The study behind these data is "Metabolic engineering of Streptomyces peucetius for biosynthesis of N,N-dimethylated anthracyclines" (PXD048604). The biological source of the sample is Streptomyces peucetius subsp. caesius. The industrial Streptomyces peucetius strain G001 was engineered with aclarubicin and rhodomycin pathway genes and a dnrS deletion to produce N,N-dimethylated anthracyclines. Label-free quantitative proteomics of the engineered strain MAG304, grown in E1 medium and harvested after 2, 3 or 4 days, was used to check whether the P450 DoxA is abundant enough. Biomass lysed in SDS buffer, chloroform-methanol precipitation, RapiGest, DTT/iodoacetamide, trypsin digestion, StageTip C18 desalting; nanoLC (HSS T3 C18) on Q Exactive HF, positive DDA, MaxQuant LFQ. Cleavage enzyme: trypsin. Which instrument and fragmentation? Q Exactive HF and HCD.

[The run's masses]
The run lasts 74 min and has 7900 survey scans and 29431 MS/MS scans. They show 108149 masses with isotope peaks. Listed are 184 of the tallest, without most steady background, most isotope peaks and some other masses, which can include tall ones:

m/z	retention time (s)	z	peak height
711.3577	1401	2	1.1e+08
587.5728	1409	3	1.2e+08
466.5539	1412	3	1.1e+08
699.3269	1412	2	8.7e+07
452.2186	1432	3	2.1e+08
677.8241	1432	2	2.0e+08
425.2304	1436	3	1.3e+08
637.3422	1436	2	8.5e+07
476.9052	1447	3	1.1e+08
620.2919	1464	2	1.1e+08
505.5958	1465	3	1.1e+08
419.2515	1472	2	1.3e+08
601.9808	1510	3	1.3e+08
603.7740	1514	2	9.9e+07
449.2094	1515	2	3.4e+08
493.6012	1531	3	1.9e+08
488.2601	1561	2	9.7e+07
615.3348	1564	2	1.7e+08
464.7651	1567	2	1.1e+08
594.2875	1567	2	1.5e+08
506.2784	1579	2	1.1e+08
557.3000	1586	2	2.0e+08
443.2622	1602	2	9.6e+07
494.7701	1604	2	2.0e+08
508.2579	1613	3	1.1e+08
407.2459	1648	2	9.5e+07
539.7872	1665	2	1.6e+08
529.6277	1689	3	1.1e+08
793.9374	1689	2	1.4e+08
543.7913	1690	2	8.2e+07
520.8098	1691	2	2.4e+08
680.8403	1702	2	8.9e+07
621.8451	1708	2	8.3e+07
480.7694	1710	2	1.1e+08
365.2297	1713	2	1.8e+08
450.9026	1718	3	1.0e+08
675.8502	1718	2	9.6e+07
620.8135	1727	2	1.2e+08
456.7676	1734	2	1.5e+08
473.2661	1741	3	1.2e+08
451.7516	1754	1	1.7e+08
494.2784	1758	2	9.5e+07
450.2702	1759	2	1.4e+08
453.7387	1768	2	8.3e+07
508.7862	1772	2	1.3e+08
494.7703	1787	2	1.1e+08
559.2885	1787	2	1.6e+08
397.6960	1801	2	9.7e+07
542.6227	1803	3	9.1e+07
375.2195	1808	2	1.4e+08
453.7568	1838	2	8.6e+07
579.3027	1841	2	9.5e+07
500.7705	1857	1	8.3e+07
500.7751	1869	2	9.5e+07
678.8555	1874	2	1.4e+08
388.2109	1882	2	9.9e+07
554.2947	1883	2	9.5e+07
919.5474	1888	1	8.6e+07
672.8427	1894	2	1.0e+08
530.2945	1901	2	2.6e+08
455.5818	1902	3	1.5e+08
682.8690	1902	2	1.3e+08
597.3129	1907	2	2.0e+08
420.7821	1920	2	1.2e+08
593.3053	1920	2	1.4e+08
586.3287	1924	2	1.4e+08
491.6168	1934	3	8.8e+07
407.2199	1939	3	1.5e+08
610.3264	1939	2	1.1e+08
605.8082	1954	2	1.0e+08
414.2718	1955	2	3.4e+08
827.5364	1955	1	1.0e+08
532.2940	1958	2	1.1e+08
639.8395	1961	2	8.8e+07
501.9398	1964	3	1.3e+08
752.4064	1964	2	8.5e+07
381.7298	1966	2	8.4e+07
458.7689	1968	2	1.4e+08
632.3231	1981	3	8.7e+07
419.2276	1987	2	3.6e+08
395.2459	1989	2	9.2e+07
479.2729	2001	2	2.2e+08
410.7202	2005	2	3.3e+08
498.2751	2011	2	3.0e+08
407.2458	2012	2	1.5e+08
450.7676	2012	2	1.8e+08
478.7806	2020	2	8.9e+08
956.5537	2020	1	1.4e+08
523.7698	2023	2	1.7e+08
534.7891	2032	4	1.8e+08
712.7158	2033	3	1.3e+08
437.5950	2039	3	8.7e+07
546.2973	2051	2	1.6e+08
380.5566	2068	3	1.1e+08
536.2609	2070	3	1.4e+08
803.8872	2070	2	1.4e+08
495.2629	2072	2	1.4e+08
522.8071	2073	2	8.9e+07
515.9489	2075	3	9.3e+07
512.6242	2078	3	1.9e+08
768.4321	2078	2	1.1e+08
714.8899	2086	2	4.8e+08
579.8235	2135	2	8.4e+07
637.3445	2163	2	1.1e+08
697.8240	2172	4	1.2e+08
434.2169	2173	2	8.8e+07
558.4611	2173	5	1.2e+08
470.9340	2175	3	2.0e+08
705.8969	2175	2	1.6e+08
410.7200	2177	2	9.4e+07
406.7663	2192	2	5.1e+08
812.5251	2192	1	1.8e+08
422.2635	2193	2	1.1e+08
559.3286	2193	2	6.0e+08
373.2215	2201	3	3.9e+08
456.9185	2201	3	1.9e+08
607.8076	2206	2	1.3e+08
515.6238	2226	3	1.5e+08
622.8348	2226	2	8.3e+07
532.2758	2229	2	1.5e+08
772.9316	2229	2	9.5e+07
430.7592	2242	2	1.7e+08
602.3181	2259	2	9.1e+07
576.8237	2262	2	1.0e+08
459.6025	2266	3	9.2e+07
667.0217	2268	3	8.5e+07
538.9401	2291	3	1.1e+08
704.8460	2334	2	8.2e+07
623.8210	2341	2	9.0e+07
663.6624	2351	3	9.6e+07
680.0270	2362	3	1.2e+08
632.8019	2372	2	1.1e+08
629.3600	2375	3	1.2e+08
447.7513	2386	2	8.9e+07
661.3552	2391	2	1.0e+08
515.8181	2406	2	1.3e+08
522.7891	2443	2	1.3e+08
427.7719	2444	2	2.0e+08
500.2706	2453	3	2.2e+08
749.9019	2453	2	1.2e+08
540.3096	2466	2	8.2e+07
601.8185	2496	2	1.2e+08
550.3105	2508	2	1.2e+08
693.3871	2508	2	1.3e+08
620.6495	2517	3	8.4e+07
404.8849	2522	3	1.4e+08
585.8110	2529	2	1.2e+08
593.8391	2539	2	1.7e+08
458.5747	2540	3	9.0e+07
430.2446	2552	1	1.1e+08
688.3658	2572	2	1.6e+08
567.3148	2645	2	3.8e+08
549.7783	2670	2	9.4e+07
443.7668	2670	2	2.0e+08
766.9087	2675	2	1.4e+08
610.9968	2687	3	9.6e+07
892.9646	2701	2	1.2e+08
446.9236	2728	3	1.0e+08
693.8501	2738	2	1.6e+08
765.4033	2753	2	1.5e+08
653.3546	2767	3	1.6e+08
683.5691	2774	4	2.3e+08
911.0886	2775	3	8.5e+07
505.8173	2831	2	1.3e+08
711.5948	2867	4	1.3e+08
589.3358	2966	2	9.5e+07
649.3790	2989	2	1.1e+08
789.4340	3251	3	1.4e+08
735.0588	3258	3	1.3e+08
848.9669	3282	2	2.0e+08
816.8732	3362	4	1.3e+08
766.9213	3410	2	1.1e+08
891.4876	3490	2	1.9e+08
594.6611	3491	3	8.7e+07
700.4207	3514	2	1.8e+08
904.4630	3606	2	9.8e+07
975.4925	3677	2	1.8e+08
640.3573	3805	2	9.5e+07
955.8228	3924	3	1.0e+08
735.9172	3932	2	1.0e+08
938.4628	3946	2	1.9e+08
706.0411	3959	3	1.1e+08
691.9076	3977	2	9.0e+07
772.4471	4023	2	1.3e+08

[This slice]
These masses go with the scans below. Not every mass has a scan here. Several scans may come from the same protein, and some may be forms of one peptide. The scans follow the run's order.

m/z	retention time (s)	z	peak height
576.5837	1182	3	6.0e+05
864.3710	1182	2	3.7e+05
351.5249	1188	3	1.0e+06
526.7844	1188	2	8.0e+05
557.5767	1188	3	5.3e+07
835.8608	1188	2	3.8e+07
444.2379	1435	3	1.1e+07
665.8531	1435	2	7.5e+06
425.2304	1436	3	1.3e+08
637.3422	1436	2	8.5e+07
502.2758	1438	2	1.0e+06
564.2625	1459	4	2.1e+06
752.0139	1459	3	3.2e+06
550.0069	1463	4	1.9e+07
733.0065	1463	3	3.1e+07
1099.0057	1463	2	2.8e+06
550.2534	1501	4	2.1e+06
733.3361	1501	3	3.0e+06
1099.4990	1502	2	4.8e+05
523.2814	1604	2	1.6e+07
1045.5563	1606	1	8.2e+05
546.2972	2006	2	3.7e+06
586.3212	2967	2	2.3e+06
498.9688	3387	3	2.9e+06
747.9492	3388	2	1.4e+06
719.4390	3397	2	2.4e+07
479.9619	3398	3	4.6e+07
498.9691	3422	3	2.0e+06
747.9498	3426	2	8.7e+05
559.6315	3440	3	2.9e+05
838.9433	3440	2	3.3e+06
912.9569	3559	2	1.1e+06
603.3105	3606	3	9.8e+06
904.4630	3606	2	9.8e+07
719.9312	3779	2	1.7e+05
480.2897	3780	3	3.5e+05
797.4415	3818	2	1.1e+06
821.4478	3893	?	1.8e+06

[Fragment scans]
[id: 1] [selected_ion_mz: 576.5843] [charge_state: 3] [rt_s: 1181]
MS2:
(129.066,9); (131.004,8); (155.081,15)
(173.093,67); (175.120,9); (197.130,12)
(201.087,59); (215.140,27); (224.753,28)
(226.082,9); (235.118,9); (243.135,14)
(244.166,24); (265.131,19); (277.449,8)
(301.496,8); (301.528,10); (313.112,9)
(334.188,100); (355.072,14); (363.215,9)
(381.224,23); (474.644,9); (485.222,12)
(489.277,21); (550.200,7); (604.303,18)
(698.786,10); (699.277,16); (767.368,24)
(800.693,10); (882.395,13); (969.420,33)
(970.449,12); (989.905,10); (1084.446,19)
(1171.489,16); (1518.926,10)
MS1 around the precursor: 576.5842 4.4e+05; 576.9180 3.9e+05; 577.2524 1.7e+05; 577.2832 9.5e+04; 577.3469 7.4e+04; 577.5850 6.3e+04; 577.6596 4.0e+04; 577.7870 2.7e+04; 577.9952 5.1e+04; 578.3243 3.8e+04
Best candidate: AEIENSDSDYDRE[+57.0215]K 45%; or AEIENSDSDYDREK[+57.0215] 30%; or something else 25%
Source protein: Chaperonin GroEL (groL, A0ABY6I7C9), if the peptide is right
Peak annotations under the best match: 489.277 = y3, 604.303 = y4, 767.368 = y5, 882.395 = y6, 969.420 = y7, 485.222 = y7 2+, 1084.446 = y8, 1171.489 = y9, 201.087 = b2, 698.786 = y11-H2O 2+, 699.277 = y11-NH3 2+, 173.093 = a2, 215.140 = internal EI-CO, 243.135 = internal EI

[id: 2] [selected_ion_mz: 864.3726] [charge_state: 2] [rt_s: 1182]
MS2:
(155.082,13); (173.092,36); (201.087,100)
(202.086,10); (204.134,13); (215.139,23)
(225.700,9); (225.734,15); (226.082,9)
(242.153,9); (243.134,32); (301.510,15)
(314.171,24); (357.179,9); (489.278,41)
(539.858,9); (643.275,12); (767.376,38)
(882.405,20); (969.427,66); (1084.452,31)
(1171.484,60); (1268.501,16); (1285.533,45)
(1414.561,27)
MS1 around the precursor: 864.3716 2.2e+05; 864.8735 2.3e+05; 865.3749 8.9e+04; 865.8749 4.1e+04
Best candidate: AEIENSDSDYDREK[+57.0215] 70%; or AEIENSDSDYDRE[+57.0215]K 5%; or something else 25%
Source protein: Chaperonin GroEL (groL, A0ABY6I7C9), if the peptide is right
Peak annotations under the best match: 204.134 = y1, 489.278 = y3, 767.376 = y5, 882.405 = y6, 969.427 = y7, 1084.452 = y8, 1171.484 = y9, 1285.533 = y10, 643.275 = y10 2+, 1414.561 = y11, 201.087 = b2, 314.171 = b3, 1268.501 = y10-NH3, 173.092 = a2, 215.139 = internal EI-CO, 243.134 = internal EI, 357.179 = internal IEN

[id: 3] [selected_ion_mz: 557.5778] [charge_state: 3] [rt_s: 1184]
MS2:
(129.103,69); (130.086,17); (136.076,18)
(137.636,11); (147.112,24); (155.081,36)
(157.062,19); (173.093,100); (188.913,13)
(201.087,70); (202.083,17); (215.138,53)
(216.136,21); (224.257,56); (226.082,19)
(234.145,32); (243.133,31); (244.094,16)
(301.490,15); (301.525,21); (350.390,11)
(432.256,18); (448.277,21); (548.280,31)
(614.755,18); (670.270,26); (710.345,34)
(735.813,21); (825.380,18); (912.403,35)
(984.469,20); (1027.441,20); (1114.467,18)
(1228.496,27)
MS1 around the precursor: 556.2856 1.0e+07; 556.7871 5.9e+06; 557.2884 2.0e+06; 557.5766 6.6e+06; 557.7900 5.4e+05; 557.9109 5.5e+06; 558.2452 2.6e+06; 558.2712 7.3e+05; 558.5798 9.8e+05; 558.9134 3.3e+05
Best candidate: AEIENSDSDYDREK 99%
Source protein: Chaperonin GroEL (groL, A0ABY6I7C9)
Peak annotations: 147.112 = y1, 432.256 = y3, 710.345 = y5, 825.380 = y6, 912.403 = y7, 1027.441 = y8, 1114.467 = y9, 1228.496 = y10, 614.755 = y10 2+, 735.813 = y12 2+, 201.087 = b2, 129.103 = y1-H2O, 130.086 = y1-NH3, 670.270 = y11-H2O 2+, 173.093 = a2, 202.083 = internal NS, 215.138 = internal EI-CO, 226.082 = internal EN-H2O, 243.133 = internal EI, 244.094 = internal EN, 136.076 = immonium Y

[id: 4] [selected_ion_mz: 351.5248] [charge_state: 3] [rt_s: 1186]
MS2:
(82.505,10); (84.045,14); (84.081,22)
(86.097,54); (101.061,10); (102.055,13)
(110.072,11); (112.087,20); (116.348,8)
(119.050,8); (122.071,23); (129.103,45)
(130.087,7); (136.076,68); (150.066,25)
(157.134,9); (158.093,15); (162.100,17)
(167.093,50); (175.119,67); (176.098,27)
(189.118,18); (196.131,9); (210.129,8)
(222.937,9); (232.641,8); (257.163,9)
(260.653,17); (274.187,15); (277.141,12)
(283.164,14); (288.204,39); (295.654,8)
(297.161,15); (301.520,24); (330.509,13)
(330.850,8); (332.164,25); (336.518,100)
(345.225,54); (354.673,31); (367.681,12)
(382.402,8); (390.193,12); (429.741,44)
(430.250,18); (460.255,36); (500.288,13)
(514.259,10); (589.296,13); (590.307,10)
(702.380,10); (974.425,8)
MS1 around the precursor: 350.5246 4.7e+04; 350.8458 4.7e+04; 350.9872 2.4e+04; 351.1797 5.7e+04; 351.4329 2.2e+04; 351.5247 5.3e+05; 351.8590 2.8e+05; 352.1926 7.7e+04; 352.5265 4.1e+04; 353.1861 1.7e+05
Best candidate: [+57.0215]-HRIEDAVR 85%; or H[+57.0215]RIEDAVR 5%
Source protein: Chaperonin GroEL (groL, A0ABY6I7C9)
Peak annotations under the best match: 175.119 = y1, 274.187 = y2, 345.225 = y3, 460.255 = y4, 589.296 = y5, 702.380 = y6, 429.741 = y7 2+, 176.098 = b2 2+, 232.641 = b3 2+, 297.161 = b4 2+, 354.673 = b5 2+, 390.193 = b6 2+, 158.093 = y1-NH3, 257.163 = y2-NH3, 167.093 = a1, 514.259 = internal RIED, 84.045 = immonium E-H2O, 86.097 = immonium L/I, 102.055 = immonium E, 110.072 = immonium H, 112.087 = immonium R-NH3

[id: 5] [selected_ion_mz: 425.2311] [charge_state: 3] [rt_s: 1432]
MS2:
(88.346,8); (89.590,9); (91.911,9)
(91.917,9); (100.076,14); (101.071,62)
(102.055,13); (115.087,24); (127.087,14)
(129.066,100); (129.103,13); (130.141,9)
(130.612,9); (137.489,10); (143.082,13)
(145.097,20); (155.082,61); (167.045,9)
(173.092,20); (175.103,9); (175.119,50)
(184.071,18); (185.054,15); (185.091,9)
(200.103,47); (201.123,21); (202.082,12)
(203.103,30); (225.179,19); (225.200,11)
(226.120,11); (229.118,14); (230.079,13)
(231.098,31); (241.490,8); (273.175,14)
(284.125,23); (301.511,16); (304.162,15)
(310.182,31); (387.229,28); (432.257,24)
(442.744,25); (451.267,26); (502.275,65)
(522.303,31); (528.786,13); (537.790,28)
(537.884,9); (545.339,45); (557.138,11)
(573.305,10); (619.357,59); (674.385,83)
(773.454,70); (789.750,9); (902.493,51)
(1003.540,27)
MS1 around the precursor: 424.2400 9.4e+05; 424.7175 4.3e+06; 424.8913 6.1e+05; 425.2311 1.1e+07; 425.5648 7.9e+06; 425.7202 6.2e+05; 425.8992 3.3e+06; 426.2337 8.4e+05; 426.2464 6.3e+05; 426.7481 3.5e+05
Best candidate: AGAATEVELKER 99%
Source protein: Chaperonin GroEL (groL, A0ABY6I7C9)
Peak annotations: 175.119 = y1, 304.162 = y2, 432.257 = y3, 545.339 = y4, 273.175 = y4 2+, 674.385 = y5, 773.454 = y6, 387.229 = y6 2+, 902.493 = y7, 1003.540 = y8, 502.275 = y8 2+, 537.790 = y9 2+, 573.305 = y10 2+, 129.066 = b2, 200.103 = b3, 442.744 = y7-H2O 2+, 528.786 = y9-H2O 2+, 101.071 = a2, 115.087 = internal AA-CO, 143.082 = internal AA, 145.097 = internal AT-CO, 155.082 = internal AT-H2O, 173.092 = internal AT, 201.123 = internal EV-CO, 203.103 = internal TE-CO, 229.118 = internal EV, 231.098 = internal TE, 102.055 = immonium E

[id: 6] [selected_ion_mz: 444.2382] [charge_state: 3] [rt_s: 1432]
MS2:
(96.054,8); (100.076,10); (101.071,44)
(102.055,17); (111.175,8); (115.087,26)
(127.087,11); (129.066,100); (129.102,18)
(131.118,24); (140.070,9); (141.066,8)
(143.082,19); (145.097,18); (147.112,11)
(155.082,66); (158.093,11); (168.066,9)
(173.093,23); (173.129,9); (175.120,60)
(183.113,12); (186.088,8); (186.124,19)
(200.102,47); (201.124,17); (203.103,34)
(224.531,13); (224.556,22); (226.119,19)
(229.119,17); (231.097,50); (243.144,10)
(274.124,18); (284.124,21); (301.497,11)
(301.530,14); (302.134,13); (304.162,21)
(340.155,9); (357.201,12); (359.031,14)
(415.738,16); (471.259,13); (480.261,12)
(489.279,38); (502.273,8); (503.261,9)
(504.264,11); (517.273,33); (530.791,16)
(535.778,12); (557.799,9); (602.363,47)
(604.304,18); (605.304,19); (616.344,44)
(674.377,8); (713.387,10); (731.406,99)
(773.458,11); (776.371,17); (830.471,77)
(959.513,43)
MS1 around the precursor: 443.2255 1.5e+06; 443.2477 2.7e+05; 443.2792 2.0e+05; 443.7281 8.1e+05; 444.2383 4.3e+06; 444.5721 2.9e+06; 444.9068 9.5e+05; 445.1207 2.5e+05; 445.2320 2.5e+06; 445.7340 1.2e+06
Compared with scan 5, the neutral mass is about 57.02 Da heavier. The peaks in common include that scan's b2, b3, y1 and y2. Moved by the same mass, divided by the ion's charge: scan 5's y3 to 489.279, y4 to 602.363, y5 to 731.406, y6 to 830.471, y6 2+ to 415.738.
Best candidate: AGAATEVELK[+57.0215]ER 75%; or something else 25%
Source protein: Chaperonin GroEL (groL, A0ABY6I7C9), if the peptide is right
Peak annotations: 175.120 = y1, 304.162 = y2, 489.279 = y3, 602.363 = y4, 731.406 = y5, 830.471 = y6, 415.738 = y6 2+, 959.513 = y7, 480.261 = y7 2+, 530.791 = y8 2+, 129.066 = b2, 200.102 = b3, 158.093 = y1-NH3, 713.387 = y5-H2O, 357.201 = y5-H2O 2+, 101.071 = a2, 115.087 = internal AA-CO, 143.082 = internal AA, 145.097 = internal AT-CO, 155.082 = internal AT-H2O, 173.093 = internal AT, 201.124 = internal EV-CO, 203.103 = internal TE-CO, 229.119 = internal EV, 231.097 = internal TE, 284.124 = internal ATE-H2O, 302.134 = internal ATE, 102.055 = immonium E

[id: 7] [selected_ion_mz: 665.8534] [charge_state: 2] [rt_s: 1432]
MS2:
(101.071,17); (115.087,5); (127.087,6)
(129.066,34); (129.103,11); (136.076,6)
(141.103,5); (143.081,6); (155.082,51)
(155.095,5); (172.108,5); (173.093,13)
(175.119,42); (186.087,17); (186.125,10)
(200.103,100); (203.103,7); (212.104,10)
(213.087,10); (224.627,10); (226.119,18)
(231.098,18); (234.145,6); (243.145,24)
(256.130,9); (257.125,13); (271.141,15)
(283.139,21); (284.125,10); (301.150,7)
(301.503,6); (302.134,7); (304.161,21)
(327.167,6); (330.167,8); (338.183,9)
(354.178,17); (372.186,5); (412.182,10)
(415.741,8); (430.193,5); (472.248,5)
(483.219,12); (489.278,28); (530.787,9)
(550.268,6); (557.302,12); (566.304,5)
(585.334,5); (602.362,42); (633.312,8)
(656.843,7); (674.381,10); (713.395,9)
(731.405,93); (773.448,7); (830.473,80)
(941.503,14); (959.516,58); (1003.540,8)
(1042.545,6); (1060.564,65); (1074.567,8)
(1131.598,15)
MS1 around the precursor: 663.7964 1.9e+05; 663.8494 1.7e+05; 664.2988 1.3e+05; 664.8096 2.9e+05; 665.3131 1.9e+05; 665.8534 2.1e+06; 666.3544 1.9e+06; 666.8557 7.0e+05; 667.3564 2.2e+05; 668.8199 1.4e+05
Against scan 5, the neutral mass is about 57.02 Da heavier. Shared peaks include scan 5's b2, b3, y1 and y2. Shifted by that mass, divided by the ion's charge: that scan's y3 to 489.278, y4 to 602.362, y5 to 731.405, y6 to 830.473, y6 2+ to 415.741.
Best candidate: AGAATEVELK[+57.0215]ER 75%; or something else 25%
Source protein: Chaperonin GroEL (groL, A0ABY6I7C9), if the peptide is right
Peak annotations: 175.119 = y1, 304.161 = y2, 489.278 = y3, 602.362 = y4, 731.405 = y5, 830.473 = y6, 415.741 = y6 2+, 959.516 = y7, 1060.564 = y8, 530.787 = y8 2+, 1131.598 = y9, 566.304 = y9 2+, 129.066 = b2, 200.103 = b3, 271.141 = b4, 372.186 = b5, 472.248 = y3-NH3, 585.334 = y4-NH3, 713.395 = y5-H2O, 941.503 = y7-H2O, 1042.545 = y8-H2O, 557.302 = y9-H2O 2+, 354.178 = b5-H2O, 483.219 = b6-H2O, 101.071 = a2, 172.108 = a3, 243.145 = a4, 656.843 = prec-H2O 2+, 115.087 = internal AA-CO, 143.081 = internal AA, 155.082 = internal AT-H2O, 173.093 = internal AT, 203.103 = internal TE-CO, 213.087 = internal TE-H2O, 231.098 = internal TE, 284.125 = internal ATE-H2O, 301.150 = internal GAAT, 302.134 = internal ATE, 330.167 = internal TEV

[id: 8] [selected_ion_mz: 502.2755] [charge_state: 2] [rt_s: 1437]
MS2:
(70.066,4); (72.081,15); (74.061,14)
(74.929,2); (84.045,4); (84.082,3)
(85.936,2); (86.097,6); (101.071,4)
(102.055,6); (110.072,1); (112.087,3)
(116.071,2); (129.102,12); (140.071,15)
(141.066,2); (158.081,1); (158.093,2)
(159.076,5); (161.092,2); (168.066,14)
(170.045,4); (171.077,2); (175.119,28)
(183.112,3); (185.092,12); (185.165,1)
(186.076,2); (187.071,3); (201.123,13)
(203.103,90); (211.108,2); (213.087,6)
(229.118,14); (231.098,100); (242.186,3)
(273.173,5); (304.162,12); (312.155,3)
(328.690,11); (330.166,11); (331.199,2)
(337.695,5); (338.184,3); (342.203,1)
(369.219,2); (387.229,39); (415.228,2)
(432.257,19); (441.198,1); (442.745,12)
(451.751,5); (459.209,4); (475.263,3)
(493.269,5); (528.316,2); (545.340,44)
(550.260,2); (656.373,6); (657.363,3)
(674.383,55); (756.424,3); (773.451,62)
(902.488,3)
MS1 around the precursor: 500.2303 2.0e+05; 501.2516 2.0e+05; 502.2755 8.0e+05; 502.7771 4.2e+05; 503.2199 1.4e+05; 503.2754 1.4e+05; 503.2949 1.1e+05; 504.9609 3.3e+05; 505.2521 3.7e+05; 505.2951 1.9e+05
Relative to scan 5, the neutral mass is about 270.14 Da lighter. The two peak together, so the shorter may have broken off the longer in the ion source. Recurring here: scan 5's y2, y3, y4, y4 2+, y5, y6, y6 2+ and y7.
Best candidate: TEVELKER 99%
Source protein: Chaperonin GroEL (groL, A0ABY6I7C9)
Peak annotations: 175.119 = y1, 304.162 = y2, 432.257 = y3, 545.340 = y4, 273.173 = y4 2+, 674.383 = y5, 337.695 = y5 2+, 773.451 = y6, 387.229 = y6 2+, 902.488 = y7, 451.751 = y7 2+, 231.098 = b2, 330.166 = b3, 459.209 = b4, 158.093 = y1-NH3, 415.228 = y3-NH3, 528.316 = y4-NH3, 656.373 = y5-H2O, 657.363 = y5-NH3, 328.690 = y5-H2O 2+, 756.424 = y6-NH3, 442.745 = y7-H2O 2+, 213.087 = b2-H2O, 312.155 = b3-H2O, 441.198 = b4-H2O, 74.061 = a1, 203.103 = a2, 493.269 = prec-H2O 2+, 201.123 = internal EV-CO, 211.108 = internal EV-H2O, 229.118 = internal EV, 242.186 = internal LK, 342.203 = internal VEL, 72.081 = immonium V, 84.045 = immonium E-H2O, 84.082 = immonium K-NH3, 86.097 = immonium L/I, 102.055 = immonium E, 112.087 = immonium R-NH3

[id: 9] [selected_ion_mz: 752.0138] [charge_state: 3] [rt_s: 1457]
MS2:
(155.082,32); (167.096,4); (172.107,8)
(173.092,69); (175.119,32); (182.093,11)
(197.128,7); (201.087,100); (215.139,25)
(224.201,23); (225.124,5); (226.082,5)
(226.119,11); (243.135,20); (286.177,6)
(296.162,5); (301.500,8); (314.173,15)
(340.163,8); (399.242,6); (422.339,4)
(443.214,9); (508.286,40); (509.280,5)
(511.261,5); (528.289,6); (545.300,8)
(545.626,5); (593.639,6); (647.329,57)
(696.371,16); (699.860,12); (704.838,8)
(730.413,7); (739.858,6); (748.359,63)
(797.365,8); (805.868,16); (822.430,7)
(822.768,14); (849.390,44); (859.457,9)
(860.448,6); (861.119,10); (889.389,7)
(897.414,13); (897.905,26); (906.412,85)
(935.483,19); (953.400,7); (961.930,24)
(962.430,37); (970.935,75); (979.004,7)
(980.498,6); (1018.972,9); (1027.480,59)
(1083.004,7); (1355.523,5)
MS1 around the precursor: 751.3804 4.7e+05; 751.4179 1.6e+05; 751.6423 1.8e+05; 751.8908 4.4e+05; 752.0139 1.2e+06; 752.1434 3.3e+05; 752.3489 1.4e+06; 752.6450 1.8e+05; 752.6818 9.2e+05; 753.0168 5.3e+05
Relative to scan 3, the neutral mass is about 583.31 Da heavier. The peaks in common include scan 3's b2. Shifted by that mass, divided by the ion's charge: scan 3's y1 to 730.413 (y5 here), y10 2+ to 906.412 (y14 2+ here), y12 2+ to 1027.480 (y16 2+ here).
Best candidate: AEIENSDSDYDREK[+57.0215]LQER 80%; or AEIENSDSDYDRE[+57.0215]KLQER 5%; or something else 15%
Source protein: Chaperonin GroEL (groL, A0ABY6I7C9)
Peak annotations under the best match: 175.119 = y1, 545.300 = y4, 730.413 = y5, 859.457 = y6, 508.286 = y7 2+, 647.329 = y9 2+, 704.838 = y10 2+, 748.359 = y11 2+, 805.868 = y12 2+, 849.390 = y13 2+, 906.412 = y14 2+, 970.935 = y15 2+, 1027.480 = y16 2+, 201.087 = b2, 314.173 = b3, 443.214 = b4, 739.858 = y11-NH3 2+, 797.365 = y12-NH3 2+, 897.414 = y14-H2O 2+, 897.905 = y14-NH3 2+, 961.930 = y15-H2O 2+, 962.430 = y15-NH3 2+, 1018.972 = y16-NH3 2+, 1083.004 = y17-H2O 2+, 296.162 = b3-H2O, 173.092 = a2, 286.177 = a3, 215.139 = internal EI-CO, 225.124 = internal EI-H2O, 243.135 = internal EI

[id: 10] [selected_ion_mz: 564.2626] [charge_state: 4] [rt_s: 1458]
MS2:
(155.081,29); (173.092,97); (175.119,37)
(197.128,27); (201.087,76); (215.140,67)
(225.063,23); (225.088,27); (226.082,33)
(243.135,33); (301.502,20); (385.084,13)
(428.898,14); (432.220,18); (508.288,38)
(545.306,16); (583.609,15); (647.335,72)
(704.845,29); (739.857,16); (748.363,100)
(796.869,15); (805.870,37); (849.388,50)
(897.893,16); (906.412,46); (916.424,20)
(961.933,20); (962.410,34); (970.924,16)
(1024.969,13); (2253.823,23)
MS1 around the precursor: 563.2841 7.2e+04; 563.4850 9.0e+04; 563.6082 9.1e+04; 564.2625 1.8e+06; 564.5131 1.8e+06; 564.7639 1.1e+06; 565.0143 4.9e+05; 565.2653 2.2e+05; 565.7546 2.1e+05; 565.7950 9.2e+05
Best candidate: AEIENSDSDYDREK[+57.0215]LQER 60%; or AEIENSDSDYDRE[+57.0215]KLQER 15%; or something else 25%
Source protein: Chaperonin GroEL (groL, A0ABY6I7C9), if the peptide is right
Peak annotations under the best match: 175.119 = y1, 432.220 = y3, 545.306 = y4, 508.288 = y7 2+, 647.335 = y9 2+, 704.845 = y10 2+, 748.363 = y11 2+, 805.870 = y12 2+, 849.388 = y13 2+, 906.412 = y14 2+, 970.924 = y15 2+, 201.087 = b2, 739.857 = y11-NH3 2+, 796.869 = y12-H2O 2+, 897.893 = y14-NH3 2+, 961.933 = y15-H2O 2+, 962.410 = y15-NH3 2+, 173.092 = a2, 215.140 = internal EI-CO, 243.135 = internal EI

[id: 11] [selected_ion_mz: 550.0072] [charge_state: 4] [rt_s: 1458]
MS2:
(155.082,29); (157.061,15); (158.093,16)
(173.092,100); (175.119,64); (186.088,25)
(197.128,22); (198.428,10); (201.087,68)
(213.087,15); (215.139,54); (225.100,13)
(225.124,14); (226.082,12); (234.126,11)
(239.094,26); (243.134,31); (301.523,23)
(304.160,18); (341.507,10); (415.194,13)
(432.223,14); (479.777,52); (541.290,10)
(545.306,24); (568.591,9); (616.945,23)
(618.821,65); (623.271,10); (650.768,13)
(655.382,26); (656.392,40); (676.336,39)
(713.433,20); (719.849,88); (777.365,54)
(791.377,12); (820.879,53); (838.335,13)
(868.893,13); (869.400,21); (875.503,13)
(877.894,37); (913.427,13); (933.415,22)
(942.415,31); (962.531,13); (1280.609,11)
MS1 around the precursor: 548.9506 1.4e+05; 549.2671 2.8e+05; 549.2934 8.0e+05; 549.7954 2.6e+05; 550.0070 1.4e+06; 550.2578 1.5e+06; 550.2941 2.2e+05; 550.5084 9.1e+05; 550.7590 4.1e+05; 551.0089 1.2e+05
Best candidate: AEIENSDSDYDREKLQER 99%
Source protein: Chaperonin GroEL (groL, A0ABY6I7C9)
Peak annotations: 175.119 = y1, 304.160 = y2, 432.223 = y3, 545.306 = y4, 479.777 = y7 2+, 618.821 = y9 2+, 676.336 = y10 2+, 719.849 = y11 2+, 777.365 = y12 2+, 820.879 = y13 2+, 877.894 = y14 2+, 942.415 = y15 2+, 201.087 = b2, 158.093 = y1-NH3, 415.194 = y3-NH3, 655.382 = y5-H2O, 868.893 = y14-H2O 2+, 933.415 = y15-H2O 2+, 173.092 = a2, 215.139 = internal EI-CO, 225.124 = internal EI-H2O, 243.134 = internal EI, 869.400 = y14-H2O 2+ isotope

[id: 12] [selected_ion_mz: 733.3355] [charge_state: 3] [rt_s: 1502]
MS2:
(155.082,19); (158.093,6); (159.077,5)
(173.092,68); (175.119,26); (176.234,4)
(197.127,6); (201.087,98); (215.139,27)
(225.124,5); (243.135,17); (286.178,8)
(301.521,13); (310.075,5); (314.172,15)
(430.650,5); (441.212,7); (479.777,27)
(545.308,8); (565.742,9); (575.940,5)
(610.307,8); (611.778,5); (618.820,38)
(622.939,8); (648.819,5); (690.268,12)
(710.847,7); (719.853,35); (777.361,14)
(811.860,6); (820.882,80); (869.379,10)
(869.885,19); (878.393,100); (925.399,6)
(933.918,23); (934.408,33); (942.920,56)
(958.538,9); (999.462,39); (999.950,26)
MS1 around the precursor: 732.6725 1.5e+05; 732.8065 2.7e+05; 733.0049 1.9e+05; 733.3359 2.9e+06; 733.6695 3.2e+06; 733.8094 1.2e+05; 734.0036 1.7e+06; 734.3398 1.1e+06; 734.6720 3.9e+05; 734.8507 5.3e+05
Compared with scan 11, this peptide measures about 0.98 Da heavier. The peaks in common include that scan's b2, y1, y4, y7 2+, y9 2+, y11 2+, y12 2+ and y13 2+. Shifted by that mass, divided by the ion's charge: that scan's y14 2+ to 878.393, y15 2+ to 942.920.
Best candidate: AEIEN[+0.9840]SDSDYDREKLQER 99%
Source protein: Chaperonin GroEL (groL, A0ABY6I7C9)
Peak annotations: 175.119 = y1, 545.308 = y4, 958.538 = y7, 479.777 = y7 2+, 618.820 = y9 2+, 719.853 = y11 2+, 777.361 = y12 2+, 820.882 = y13 2+, 878.393 = y14 2+, 942.920 = y15 2+, 999.462 = y16 2+, 201.087 = b2, 314.172 = b3, 158.093 = y1-NH3, 610.307 = y9-NH3 2+, 710.847 = y11-H2O 2+, 869.379 = y14-H2O 2+, 869.885 = y14-NH3 2+, 933.918 = y15-H2O 2+, 934.408 = y15-NH3 2+, 690.268 = b12-NH3 2+, 173.092 = a2, 286.178 = a3, 215.139 = internal EI-CO, 225.124 = internal EI-H2O, 243.135 = internal EI

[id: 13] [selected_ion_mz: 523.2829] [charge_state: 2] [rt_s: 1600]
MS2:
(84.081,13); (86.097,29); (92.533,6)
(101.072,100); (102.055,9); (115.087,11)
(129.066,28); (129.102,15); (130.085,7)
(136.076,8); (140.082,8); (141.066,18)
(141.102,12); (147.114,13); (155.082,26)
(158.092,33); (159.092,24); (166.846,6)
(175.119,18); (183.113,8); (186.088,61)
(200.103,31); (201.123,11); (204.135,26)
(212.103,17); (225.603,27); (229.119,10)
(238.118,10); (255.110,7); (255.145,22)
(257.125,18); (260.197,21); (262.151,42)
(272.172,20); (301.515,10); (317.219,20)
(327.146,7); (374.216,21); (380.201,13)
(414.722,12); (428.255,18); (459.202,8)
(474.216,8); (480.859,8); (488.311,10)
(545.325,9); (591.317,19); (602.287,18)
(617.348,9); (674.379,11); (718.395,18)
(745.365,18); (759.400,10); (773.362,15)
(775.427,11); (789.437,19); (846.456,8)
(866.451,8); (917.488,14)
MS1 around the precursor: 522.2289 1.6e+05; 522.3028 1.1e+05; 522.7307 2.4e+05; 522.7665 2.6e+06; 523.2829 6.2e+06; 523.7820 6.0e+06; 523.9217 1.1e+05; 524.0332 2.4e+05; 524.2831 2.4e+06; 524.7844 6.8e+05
Best candidate: [+57.0215]-AGAATEVELK 85%; or something else 15%
Source protein: Chaperonin GroEL (groL, A0ABY6I7C9)
Peak annotations: 147.114 = y1, 260.197 = y2, 488.311 = y4, 617.348 = y5, 718.395 = y6, 789.437 = y7, 917.488 = y9, 129.066 = b1, 186.088 = b2, 257.125 = b3, 129.102 = y1-H2O, 130.085 = y1-NH3, 101.072 = a1, 158.092 = a2, 200.103 = internal GAA, 84.081 = immonium K-NH3, 86.097 = immonium L/I, 102.055 = immonium E

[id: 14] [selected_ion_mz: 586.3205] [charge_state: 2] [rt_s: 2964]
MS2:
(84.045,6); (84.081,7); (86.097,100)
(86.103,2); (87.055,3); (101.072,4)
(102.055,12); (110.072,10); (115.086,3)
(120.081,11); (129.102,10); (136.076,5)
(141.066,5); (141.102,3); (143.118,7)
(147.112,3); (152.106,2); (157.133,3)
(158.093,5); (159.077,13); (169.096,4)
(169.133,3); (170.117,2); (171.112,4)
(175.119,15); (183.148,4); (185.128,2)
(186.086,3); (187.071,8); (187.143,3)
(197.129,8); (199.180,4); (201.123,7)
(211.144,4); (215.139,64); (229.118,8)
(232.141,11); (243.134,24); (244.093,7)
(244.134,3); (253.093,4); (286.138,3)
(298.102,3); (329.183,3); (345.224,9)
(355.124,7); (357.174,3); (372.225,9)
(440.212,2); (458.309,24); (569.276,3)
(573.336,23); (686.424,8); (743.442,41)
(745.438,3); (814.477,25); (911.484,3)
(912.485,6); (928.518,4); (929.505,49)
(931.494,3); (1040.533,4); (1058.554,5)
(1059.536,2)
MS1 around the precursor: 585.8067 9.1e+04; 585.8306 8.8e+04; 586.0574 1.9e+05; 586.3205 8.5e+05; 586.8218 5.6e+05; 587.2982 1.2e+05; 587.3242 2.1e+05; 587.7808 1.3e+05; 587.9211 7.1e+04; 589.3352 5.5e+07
Best candidate: LEN[+0.9840]AGLDLLGR 99%
Source protein: Chaperonin GroEL (groL, A0ABY6I7C9)
Peak annotations: 175.119 = y1, 232.141 = y2, 345.224 = y3, 458.309 = y4, 573.336 = y5, 686.424 = y6, 743.442 = y7, 372.225 = y7 2+, 814.477 = y8, 929.505 = y9, 1058.554 = y10, 243.134 = b2, 158.093 = y1-NH3, 912.485 = y9-NH3, 1040.533 = y10-H2O, 215.139 = a2, 143.118 = internal GL-CO, 159.077 = internal N[+0.9840]A-CO, 171.112 = internal GL, 187.071 = internal N[+0.9840]A, 201.123 = internal LD-CO, 229.118 = internal LD, 244.093 = internal N[+0.9840]AG, 286.138 = internal GLD, 357.174 = internal N[+0.9840]AGL, 84.045 = immonium E-H2O, 86.097 = immonium L/I, 102.055 = immonium E

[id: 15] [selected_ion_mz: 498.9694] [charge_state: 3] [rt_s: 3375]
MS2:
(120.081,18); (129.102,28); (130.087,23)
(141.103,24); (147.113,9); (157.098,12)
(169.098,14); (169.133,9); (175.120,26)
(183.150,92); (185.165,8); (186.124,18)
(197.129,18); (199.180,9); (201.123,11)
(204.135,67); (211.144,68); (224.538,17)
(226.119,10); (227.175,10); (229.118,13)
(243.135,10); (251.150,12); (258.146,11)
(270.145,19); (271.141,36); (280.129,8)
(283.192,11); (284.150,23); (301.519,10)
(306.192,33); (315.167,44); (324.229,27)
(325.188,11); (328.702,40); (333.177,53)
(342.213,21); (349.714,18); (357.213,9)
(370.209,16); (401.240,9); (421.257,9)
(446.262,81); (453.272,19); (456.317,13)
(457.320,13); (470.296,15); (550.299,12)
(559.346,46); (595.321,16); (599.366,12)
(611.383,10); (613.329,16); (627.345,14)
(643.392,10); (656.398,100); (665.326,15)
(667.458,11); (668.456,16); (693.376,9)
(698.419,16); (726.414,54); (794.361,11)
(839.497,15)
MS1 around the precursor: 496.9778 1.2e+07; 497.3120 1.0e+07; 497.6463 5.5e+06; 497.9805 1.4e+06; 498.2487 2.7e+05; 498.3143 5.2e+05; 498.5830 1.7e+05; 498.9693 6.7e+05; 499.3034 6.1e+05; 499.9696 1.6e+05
Best candidate: VGNVKDLLPLLE[+57.0215]K 65%; or VGNVKDLLPLLEK[+57.0215] 10%; or something else 25%
Source protein: Chaperonin GroEL (groL, A0ABY6I7C9), if the peptide is right
Peak annotations under the best match: 147.113 = y1, 333.177 = y2, 446.262 = y3, 559.346 = y4, 656.398 = y5, 328.702 = y5 2+, 698.419 = y12 2+, 157.098 = b2, 271.141 = b3, 370.209 = b4, 613.329 = b6, 726.414 = b7, 839.497 = b8, 130.087 = y1-NH3, 315.167 = y2-H2O, 595.321 = b6-H2O, 129.102 = a2, 342.213 = a4, 183.150 = internal LP-CO, 199.180 = internal LL-CO, 201.123 = internal DL-CO, 211.144 = internal LP, 227.175 = internal LL, 229.118 = internal DL, 324.229 = internal LLP, 357.213 = internal KDL, 470.296 = internal KDLL

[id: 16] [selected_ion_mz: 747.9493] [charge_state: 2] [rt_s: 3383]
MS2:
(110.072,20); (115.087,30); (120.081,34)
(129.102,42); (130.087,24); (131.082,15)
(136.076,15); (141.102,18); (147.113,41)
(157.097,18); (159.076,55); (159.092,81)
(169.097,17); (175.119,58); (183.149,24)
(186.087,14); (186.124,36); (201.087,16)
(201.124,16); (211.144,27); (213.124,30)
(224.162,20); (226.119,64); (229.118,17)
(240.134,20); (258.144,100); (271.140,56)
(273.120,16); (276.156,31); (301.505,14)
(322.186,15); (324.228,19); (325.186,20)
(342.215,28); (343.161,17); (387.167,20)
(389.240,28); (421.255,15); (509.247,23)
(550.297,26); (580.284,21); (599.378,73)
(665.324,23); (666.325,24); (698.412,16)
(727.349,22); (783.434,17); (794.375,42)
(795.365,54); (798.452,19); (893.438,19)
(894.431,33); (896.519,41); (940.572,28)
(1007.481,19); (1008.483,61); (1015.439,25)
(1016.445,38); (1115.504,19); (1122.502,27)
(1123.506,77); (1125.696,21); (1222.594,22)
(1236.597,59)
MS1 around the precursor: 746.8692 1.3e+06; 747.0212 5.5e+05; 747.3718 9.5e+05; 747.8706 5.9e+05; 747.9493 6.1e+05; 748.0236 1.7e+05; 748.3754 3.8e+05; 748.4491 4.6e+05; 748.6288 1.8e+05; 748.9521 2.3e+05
Best candidate: VGNVK[+57.0215]DLLPLLEK 75%; or something else 25%
Source protein: Chaperonin GroEL (groL, A0ABY6I7C9), if the peptide is right
Peak annotations: 147.113 = y1, 276.156 = y2, 389.240 = y3, 599.378 = y5, 940.572 = y8, 1125.696 = y9, 698.412 = y12 2+, 157.097 = b2, 271.140 = b3, 783.434 = b7, 896.519 = b8, 130.087 = y1-NH3, 258.144 = y2-H2O, 129.102 = a2, 324.228 = internal LLP

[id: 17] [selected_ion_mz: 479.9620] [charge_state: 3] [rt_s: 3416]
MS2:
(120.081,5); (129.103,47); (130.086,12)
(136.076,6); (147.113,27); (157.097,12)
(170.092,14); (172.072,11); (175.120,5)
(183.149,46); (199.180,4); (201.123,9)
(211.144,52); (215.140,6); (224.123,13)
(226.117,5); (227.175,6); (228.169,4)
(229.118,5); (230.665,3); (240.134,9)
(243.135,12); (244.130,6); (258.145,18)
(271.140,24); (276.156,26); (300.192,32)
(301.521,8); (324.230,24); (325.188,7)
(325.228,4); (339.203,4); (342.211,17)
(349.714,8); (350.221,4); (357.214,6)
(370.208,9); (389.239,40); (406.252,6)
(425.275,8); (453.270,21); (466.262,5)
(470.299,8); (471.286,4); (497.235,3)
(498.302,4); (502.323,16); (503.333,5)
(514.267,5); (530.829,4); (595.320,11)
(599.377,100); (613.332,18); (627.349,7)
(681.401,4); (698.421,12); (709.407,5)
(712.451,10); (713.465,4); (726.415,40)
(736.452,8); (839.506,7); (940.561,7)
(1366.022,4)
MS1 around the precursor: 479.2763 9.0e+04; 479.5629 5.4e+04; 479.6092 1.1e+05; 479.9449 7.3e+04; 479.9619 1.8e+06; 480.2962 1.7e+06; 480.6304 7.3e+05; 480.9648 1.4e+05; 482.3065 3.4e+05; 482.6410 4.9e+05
Best candidate: VGNVKDLLPLLEK 99%
Source protein: Chaperonin GroEL (groL, A0ABY6I7C9)
Peak annotations: 147.113 = y1, 276.156 = y2, 389.239 = y3, 502.323 = y4, 599.377 = y5, 300.192 = y5 2+, 157.097 = b2, 271.140 = b3, 370.208 = b4, 498.302 = b5, 613.332 = b6, 726.415 = b7, 839.506 = b8, 130.086 = y1-NH3, 258.145 = y2-H2O, 595.320 = b6-H2O, 129.103 = a2, 342.211 = a4, 698.421 = a7, 172.072 = internal GN, 183.149 = internal LP-CO, 199.180 = internal LL-CO, 201.123 = internal DL-CO, 211.144 = internal LP, 215.140 = internal LE-CO, 227.175 = internal LL, 228.169 = internal VK, 229.118 = internal DL, 243.135 = internal LE, 244.130 = internal KD, 324.230 = internal LLP, 357.214 = internal KDL, 453.270 = internal PLLE, 470.299 = internal KDLL

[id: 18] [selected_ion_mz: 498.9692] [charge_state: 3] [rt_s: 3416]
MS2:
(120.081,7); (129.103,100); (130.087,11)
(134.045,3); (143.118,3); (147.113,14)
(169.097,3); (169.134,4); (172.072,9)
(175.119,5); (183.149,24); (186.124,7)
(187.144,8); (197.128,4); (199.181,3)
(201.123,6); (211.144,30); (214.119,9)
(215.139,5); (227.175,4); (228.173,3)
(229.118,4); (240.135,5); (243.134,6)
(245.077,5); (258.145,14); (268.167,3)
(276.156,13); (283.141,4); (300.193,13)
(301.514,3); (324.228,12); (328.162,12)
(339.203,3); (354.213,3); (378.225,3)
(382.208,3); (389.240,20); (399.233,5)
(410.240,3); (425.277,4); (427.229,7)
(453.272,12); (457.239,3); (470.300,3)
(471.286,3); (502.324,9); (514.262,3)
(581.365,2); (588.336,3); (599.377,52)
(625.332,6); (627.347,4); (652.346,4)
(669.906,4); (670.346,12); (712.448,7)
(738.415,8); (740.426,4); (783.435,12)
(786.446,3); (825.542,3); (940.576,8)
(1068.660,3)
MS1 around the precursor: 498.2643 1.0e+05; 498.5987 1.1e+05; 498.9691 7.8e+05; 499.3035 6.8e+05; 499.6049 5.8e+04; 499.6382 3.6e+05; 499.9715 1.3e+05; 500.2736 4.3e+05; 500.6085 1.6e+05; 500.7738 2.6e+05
Relative to scan 17, the neutral mass is about 57.02 Da heavier. The peaks in common include that scan's y1, y2, y3, y4, y5 and y5 2+. Shifted by that mass: scan 17's b2 to 214.119, b3 to 328.162, b4 to 427.229, b6 to 670.346, b7 to 783.435.
Best candidate: [+57.0215]-VGNVKDLLPLLEK 90%
Source protein: Chaperonin GroEL (groL, A0ABY6I7C9)
Peak annotations: 147.113 = y1, 276.156 = y2, 389.240 = y3, 502.324 = y4, 599.377 = y5, 300.193 = y5 2+, 825.542 = y7, 940.576 = y8, 1068.660 = y9, 669.906 = y12 2+, 214.119 = b2, 328.162 = b3, 427.229 = b4, 670.346 = b6, 783.435 = b7, 130.087 = y1-NH3, 258.145 = y2-H2O, 581.365 = y5-H2O, 652.346 = b6-H2O, 129.103 = a1, 186.124 = a2, 399.233 = a4, 172.072 = internal GN, 183.149 = internal LP-CO, 199.181 = internal LL-CO, 201.123 = internal DL-CO, 211.144 = internal LP, 215.139 = internal LE-CO, 227.175 = internal LL, 228.173 = internal VK, 229.118 = internal DL, 243.134 = internal LE, 324.228 = internal LLP, 453.272 = internal PLLE, 457.239 = internal NVKD, 470.300 = internal KDLL

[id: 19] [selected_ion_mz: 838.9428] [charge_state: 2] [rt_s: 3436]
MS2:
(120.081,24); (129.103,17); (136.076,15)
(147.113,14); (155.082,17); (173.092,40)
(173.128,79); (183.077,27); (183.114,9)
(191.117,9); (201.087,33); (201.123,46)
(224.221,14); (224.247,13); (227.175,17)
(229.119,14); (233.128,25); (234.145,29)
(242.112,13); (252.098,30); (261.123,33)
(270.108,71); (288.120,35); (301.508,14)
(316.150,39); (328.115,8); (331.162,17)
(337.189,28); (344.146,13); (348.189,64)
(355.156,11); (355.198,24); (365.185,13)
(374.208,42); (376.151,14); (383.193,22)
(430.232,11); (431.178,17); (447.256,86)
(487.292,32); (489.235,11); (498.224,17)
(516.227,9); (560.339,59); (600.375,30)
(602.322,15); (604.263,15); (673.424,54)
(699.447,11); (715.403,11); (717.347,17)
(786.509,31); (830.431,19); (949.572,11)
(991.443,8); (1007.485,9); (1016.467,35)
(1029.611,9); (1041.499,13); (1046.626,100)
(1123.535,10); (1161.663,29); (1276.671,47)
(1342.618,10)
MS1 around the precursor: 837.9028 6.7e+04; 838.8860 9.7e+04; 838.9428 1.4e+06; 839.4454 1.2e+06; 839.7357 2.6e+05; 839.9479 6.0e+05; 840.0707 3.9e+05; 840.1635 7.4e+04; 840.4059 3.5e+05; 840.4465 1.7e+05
Best candidate: EASLDDPYILIVNSK 99%
Source protein: Chaperonin GroEL (groL, A0ABY6I7C9)
Peak annotations: 147.113 = y1, 234.145 = y2, 348.189 = y3, 447.256 = y4, 560.339 = y5, 673.424 = y6, 786.509 = y7, 949.572 = y8, 1046.626 = y9, 1276.671 = y11, 201.087 = b2, 288.120 = b3, 516.227 = b5, 129.103 = y1-H2O, 331.162 = y3-NH3, 430.232 = y4-NH3, 183.077 = b2-H2O, 270.108 = b3-H2O, 383.193 = b4-H2O, 498.224 = b5-H2O, 173.092 = a2, 830.431 = prec-NH3 2+, 173.128 = internal SL-CO, 183.114 = internal SL-H2O, 201.123 = internal SL, 227.175 = internal IL, 229.119 = internal LD, 233.128 = internal PY-CO, 261.123 = internal PY, 316.150 = internal SLD, 328.115 = internal DDP, 344.146 = internal LDD, 374.208 = internal PYI, 376.151 = internal DPY, 431.178 = internal SLDD, 487.292 = internal PYIL, 489.235 = internal DPYI, 600.375 = internal PYILI, 699.447 = internal PYILIV, 136.076 = immonium Y

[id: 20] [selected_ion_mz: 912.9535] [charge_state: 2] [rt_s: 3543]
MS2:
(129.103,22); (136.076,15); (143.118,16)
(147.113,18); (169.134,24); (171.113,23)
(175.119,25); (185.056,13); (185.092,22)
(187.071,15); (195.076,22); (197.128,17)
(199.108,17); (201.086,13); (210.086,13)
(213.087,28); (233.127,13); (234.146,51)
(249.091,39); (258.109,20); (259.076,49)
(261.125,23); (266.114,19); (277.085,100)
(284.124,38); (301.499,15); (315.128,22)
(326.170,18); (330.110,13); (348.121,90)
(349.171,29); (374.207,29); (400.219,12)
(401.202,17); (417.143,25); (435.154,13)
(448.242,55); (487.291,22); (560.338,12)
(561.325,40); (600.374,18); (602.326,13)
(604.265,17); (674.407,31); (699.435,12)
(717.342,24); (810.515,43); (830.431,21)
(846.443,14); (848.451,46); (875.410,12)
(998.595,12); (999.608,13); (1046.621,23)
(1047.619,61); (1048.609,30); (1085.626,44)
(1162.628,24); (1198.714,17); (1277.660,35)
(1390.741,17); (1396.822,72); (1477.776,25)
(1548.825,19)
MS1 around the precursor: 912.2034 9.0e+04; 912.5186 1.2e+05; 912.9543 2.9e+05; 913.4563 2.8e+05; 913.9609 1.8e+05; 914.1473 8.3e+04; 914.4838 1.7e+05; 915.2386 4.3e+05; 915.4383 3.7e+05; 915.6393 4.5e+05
Best candidate: M[+15.9949]EASLDDPYILIVN[+0.9840]SK 99%
Source protein: Chaperonin GroEL (groL, A0ABY6I7C9)
Peak annotations: 147.113 = y1, 234.146 = y2, 349.171 = y3, 448.242 = y4, 561.325 = y5, 674.407 = y6, 1047.619 = y9, 1162.628 = y10, 1277.660 = y11, 1390.741 = y12, 1477.776 = y13, 1548.825 = y14, 277.085 = b2, 348.121 = b3, 435.154 = b4, 129.103 = y1-H2O, 830.431 = y15-H2O 2+, 213.087 = b2-CH4SO, 259.076 = b2-H2O, 284.124 = b3-CH4SO, 330.110 = b3-H2O, 417.143 = b4-H2O, 249.091 = a2, 201.086 = internal EA, 233.127 = internal PY-CO, 261.125 = internal PY, 374.207 = internal PYI, 401.202 = internal EASL, 487.291 = internal PYIL, 600.374 = internal PYILI, 136.076 = immonium Y

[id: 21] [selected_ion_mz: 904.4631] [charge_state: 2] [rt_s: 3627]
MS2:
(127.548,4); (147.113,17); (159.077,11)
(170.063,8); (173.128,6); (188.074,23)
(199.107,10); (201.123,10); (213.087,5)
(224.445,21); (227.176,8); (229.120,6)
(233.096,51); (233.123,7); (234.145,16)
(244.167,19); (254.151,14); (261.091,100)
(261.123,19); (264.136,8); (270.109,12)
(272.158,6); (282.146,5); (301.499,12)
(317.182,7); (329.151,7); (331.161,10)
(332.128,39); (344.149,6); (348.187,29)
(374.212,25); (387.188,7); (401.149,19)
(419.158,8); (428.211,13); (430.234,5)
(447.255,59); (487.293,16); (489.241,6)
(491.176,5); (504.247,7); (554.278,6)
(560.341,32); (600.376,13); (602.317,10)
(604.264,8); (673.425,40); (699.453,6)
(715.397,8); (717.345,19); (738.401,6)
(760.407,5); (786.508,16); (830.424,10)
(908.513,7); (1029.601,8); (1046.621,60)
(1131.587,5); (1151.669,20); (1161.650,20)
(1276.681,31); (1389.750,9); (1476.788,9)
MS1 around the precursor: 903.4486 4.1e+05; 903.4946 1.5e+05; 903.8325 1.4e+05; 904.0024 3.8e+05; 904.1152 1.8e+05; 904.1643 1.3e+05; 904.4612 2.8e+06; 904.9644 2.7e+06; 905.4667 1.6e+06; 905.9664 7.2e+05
Relative to scan 19, the neutral mass is about 131.04 Da heavier. Shared peaks include that scan's y2, y3, y4, y5, y6, y7, y9 and y11. Moved by the same mass: scan 19's b2 to 332.128 (b3 here), b3 to 419.158 (b4 here).
Best candidate: MEASLDDPYILIVNSK 99%
Source protein: Chaperonin GroEL (groL, A0ABY6I7C9)
Peak annotations: 147.113 = y1, 234.145 = y2, 348.187 = y3, 447.255 = y4, 560.341 = y5, 673.425 = y6, 786.508 = y7, 1046.621 = y9, 1161.650 = y10, 1276.681 = y11, 1389.750 = y12, 1476.788 = y13, 261.091 = b2, 332.128 = b3, 419.158 = b4, 331.161 = y3-NH3, 430.234 = y4-NH3, 1029.601 = y9-NH3, 830.424 = y15-NH3 2+, 401.149 = b4-H2O, 233.096 = a2, 159.077 = internal AS, 173.128 = internal SL-CO, 201.123 = internal SL, 213.087 = internal DP, 227.176 = internal IL, 229.120 = internal LD, 254.151 = internal ASL-H2O, 261.123 = internal PY, 272.158 = internal ASL, 387.188 = internal ASLD, 487.293 = internal PYIL, 491.176 = internal DDPY, 600.376 = internal PYILI

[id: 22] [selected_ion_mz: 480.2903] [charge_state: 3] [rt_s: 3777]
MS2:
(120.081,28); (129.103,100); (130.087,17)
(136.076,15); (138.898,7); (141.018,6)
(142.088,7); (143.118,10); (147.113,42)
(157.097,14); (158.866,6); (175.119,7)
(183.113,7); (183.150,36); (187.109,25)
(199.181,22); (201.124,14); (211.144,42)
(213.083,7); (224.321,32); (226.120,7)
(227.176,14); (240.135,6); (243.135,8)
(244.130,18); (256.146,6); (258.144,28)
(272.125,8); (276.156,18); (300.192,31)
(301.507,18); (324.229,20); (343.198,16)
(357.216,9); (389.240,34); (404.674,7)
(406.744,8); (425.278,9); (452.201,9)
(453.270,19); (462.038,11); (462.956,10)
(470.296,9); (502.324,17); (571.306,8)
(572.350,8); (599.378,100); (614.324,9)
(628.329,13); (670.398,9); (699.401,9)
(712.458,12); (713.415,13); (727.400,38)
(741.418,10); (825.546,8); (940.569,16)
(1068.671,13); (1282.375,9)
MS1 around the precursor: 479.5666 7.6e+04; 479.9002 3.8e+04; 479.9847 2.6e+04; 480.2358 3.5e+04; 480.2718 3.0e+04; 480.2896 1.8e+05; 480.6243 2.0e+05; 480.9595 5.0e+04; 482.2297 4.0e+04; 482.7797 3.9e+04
Relative to scan 17, this peptide measures about 0.98 Da heavier. The peaks in common include that scan's b2, y1, y2, y3, y4, y5 and y5 2+. Shifted by that mass: scan 17's b3 to 272.125, b7 to 727.400.
Best candidate: VGN[+0.9840]VKDLLPLLEK 99%
Source protein: Chaperonin GroEL (groL, A0ABY6I7C9)
Peak annotations: 147.113 = y1, 276.156 = y2, 389.240 = y3, 502.324 = y4, 599.378 = y5, 300.192 = y5 2+, 712.458 = y6, 825.546 = y7, 940.569 = y8, 1068.671 = y9, 670.398 = y12 2+, 157.097 = b2, 272.125 = b3, 727.400 = b7, 130.087 = y1-NH3, 258.144 = y2-H2O, 129.103 = a2, 244.130 = a3, 699.401 = a7, 183.150 = internal LP-CO, 199.181 = internal LL-CO, 211.144 = internal LP, 227.176 = internal LL, 243.135 = internal LE, 324.229 = internal LLP, 343.198 = internal N[+0.9840]VK, 357.216 = internal KDL, 453.270 = internal PLLE, 470.296 = internal KDLL

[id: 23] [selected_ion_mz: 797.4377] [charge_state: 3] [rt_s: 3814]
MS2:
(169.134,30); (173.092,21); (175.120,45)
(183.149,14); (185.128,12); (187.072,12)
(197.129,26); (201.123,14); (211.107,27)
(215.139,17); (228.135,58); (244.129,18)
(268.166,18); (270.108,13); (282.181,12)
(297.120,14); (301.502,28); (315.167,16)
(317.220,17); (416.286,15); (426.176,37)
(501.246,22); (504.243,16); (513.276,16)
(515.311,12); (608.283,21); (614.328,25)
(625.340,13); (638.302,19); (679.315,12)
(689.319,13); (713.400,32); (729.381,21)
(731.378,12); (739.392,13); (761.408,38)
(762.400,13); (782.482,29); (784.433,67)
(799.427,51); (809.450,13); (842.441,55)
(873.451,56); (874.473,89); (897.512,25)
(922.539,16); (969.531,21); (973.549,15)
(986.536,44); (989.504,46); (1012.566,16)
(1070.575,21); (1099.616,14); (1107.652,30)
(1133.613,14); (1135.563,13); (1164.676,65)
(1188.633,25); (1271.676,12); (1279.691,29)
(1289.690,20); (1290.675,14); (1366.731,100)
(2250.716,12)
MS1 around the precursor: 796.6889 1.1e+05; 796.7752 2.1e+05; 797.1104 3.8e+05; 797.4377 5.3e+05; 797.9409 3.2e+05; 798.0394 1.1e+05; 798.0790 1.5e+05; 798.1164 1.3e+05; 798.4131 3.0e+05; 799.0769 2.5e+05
Best candidate: KAM[+15.9949]LNDIAILTGGTVISEEVGLK selected as M+2 90%
Source protein: Chaperonin GroEL (groL, A0ABY6I7C9)
Peak annotations: 317.220 = y3, 416.286 = y4, 761.408 = y7, 874.473 = y8, 973.549 = y9, 1188.633 = y12, 1289.690 = y13, 689.319 = b6, 873.451 = b8, 986.536 = b9, 1099.616 = b10, 1271.676 = y13-H2O, 1012.566 = y20-H2O 2+, 809.450 = b8-CH4SO, 922.539 = b9-CH4SO, 315.167 = internal GGTV

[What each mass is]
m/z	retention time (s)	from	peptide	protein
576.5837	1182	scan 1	AEIENSDSDYDRE[+57.0215]K (only a guess)	groL, if the peptide is right
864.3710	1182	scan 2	AEIENSDSDYDREK[+57.0215] (uncertain)	groL, if the peptide is right
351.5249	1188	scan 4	[+57.0215]-HRIEDAVR (site uncertain)	groL
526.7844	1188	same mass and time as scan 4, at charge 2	[+57.0215]-HRIEDAVR (site uncertain)	groL
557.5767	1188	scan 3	AEIENSDSDYDREK	groL
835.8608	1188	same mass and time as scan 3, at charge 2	AEIENSDSDYDREK	groL
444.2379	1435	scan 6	AGAATEVELK[+57.0215]ER (uncertain)	groL, if the peptide is right
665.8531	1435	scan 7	AGAATEVELK[+57.0215]ER (uncertain)	groL, if the peptide is right
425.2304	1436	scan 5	AGAATEVELKER	groL
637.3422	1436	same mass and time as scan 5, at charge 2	AGAATEVELKER	groL
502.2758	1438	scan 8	TEVELKER	groL
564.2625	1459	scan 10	AEIENSDSDYDREK[+57.0215]LQER (uncertain)	groL, if the peptide is right
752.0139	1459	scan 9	AEIENSDSDYDREK[+57.0215]LQER (site uncertain)	groL
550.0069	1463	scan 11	AEIENSDSDYDREKLQER	groL
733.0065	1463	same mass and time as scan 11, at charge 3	AEIENSDSDYDREKLQER	groL
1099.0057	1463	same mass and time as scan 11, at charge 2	AEIENSDSDYDREKLQER	groL
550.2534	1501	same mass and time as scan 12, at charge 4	AEIEN[+0.9840]SDSDYDREKLQER	groL
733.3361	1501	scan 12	AEIEN[+0.9840]SDSDYDREKLQER	groL
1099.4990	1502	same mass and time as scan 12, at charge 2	AEIEN[+0.9840]SDSDYDREKLQER	groL
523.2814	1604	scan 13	[+57.0215]-AGAATEVELK	groL
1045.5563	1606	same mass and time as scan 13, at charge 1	[+57.0215]-AGAATEVELK	groL
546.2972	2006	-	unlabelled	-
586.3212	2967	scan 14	LEN[+0.9840]AGLDLLGR	groL
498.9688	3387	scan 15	VGNVKDLLPLLE[+57.0215]K (uncertain)	groL, if the peptide is right
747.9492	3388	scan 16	VGNVK[+57.0215]DLLPLLEK (uncertain)	groL, if the peptide is right
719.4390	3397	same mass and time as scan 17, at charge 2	VGNVKDLLPLLEK	groL
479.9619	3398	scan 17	VGNVKDLLPLLEK	groL
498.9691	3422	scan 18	[+57.0215]-VGNVKDLLPLLEK	groL
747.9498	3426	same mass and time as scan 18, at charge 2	[+57.0215]-VGNVKDLLPLLEK	groL
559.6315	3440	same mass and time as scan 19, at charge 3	EASLDDPYILIVNSK	groL
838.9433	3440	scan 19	EASLDDPYILIVNSK	groL
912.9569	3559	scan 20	M[+15.9949]EASLDDPYILIVN[+0.9840]SK	groL
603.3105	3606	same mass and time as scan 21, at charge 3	MEASLDDPYILIVNSK	groL
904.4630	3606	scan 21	MEASLDDPYILIVNSK	groL
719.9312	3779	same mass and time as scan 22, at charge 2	VGN[+0.9840]VKDLLPLLEK	groL
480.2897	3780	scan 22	VGN[+0.9840]VKDLLPLLEK	groL
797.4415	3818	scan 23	KAM[+15.9949]LNDIAILTGGTVISEEVGLK selected as M+2	groL
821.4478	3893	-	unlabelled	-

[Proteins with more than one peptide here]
- Scans 3, 4, 5, 8, 9, 11, 12, 13, 14, 17, 18, 19, 20, 21, 22 and 23: 11 peptides of Chaperonin GroEL (groL, A0ABY6I7C9). These scans cover residues 209-237, 284-317, 349-366, 379-390 and 392-399 of its 540 residues. Scans 1, 2, 6, 7, 10, 15 and 16 may belong here too.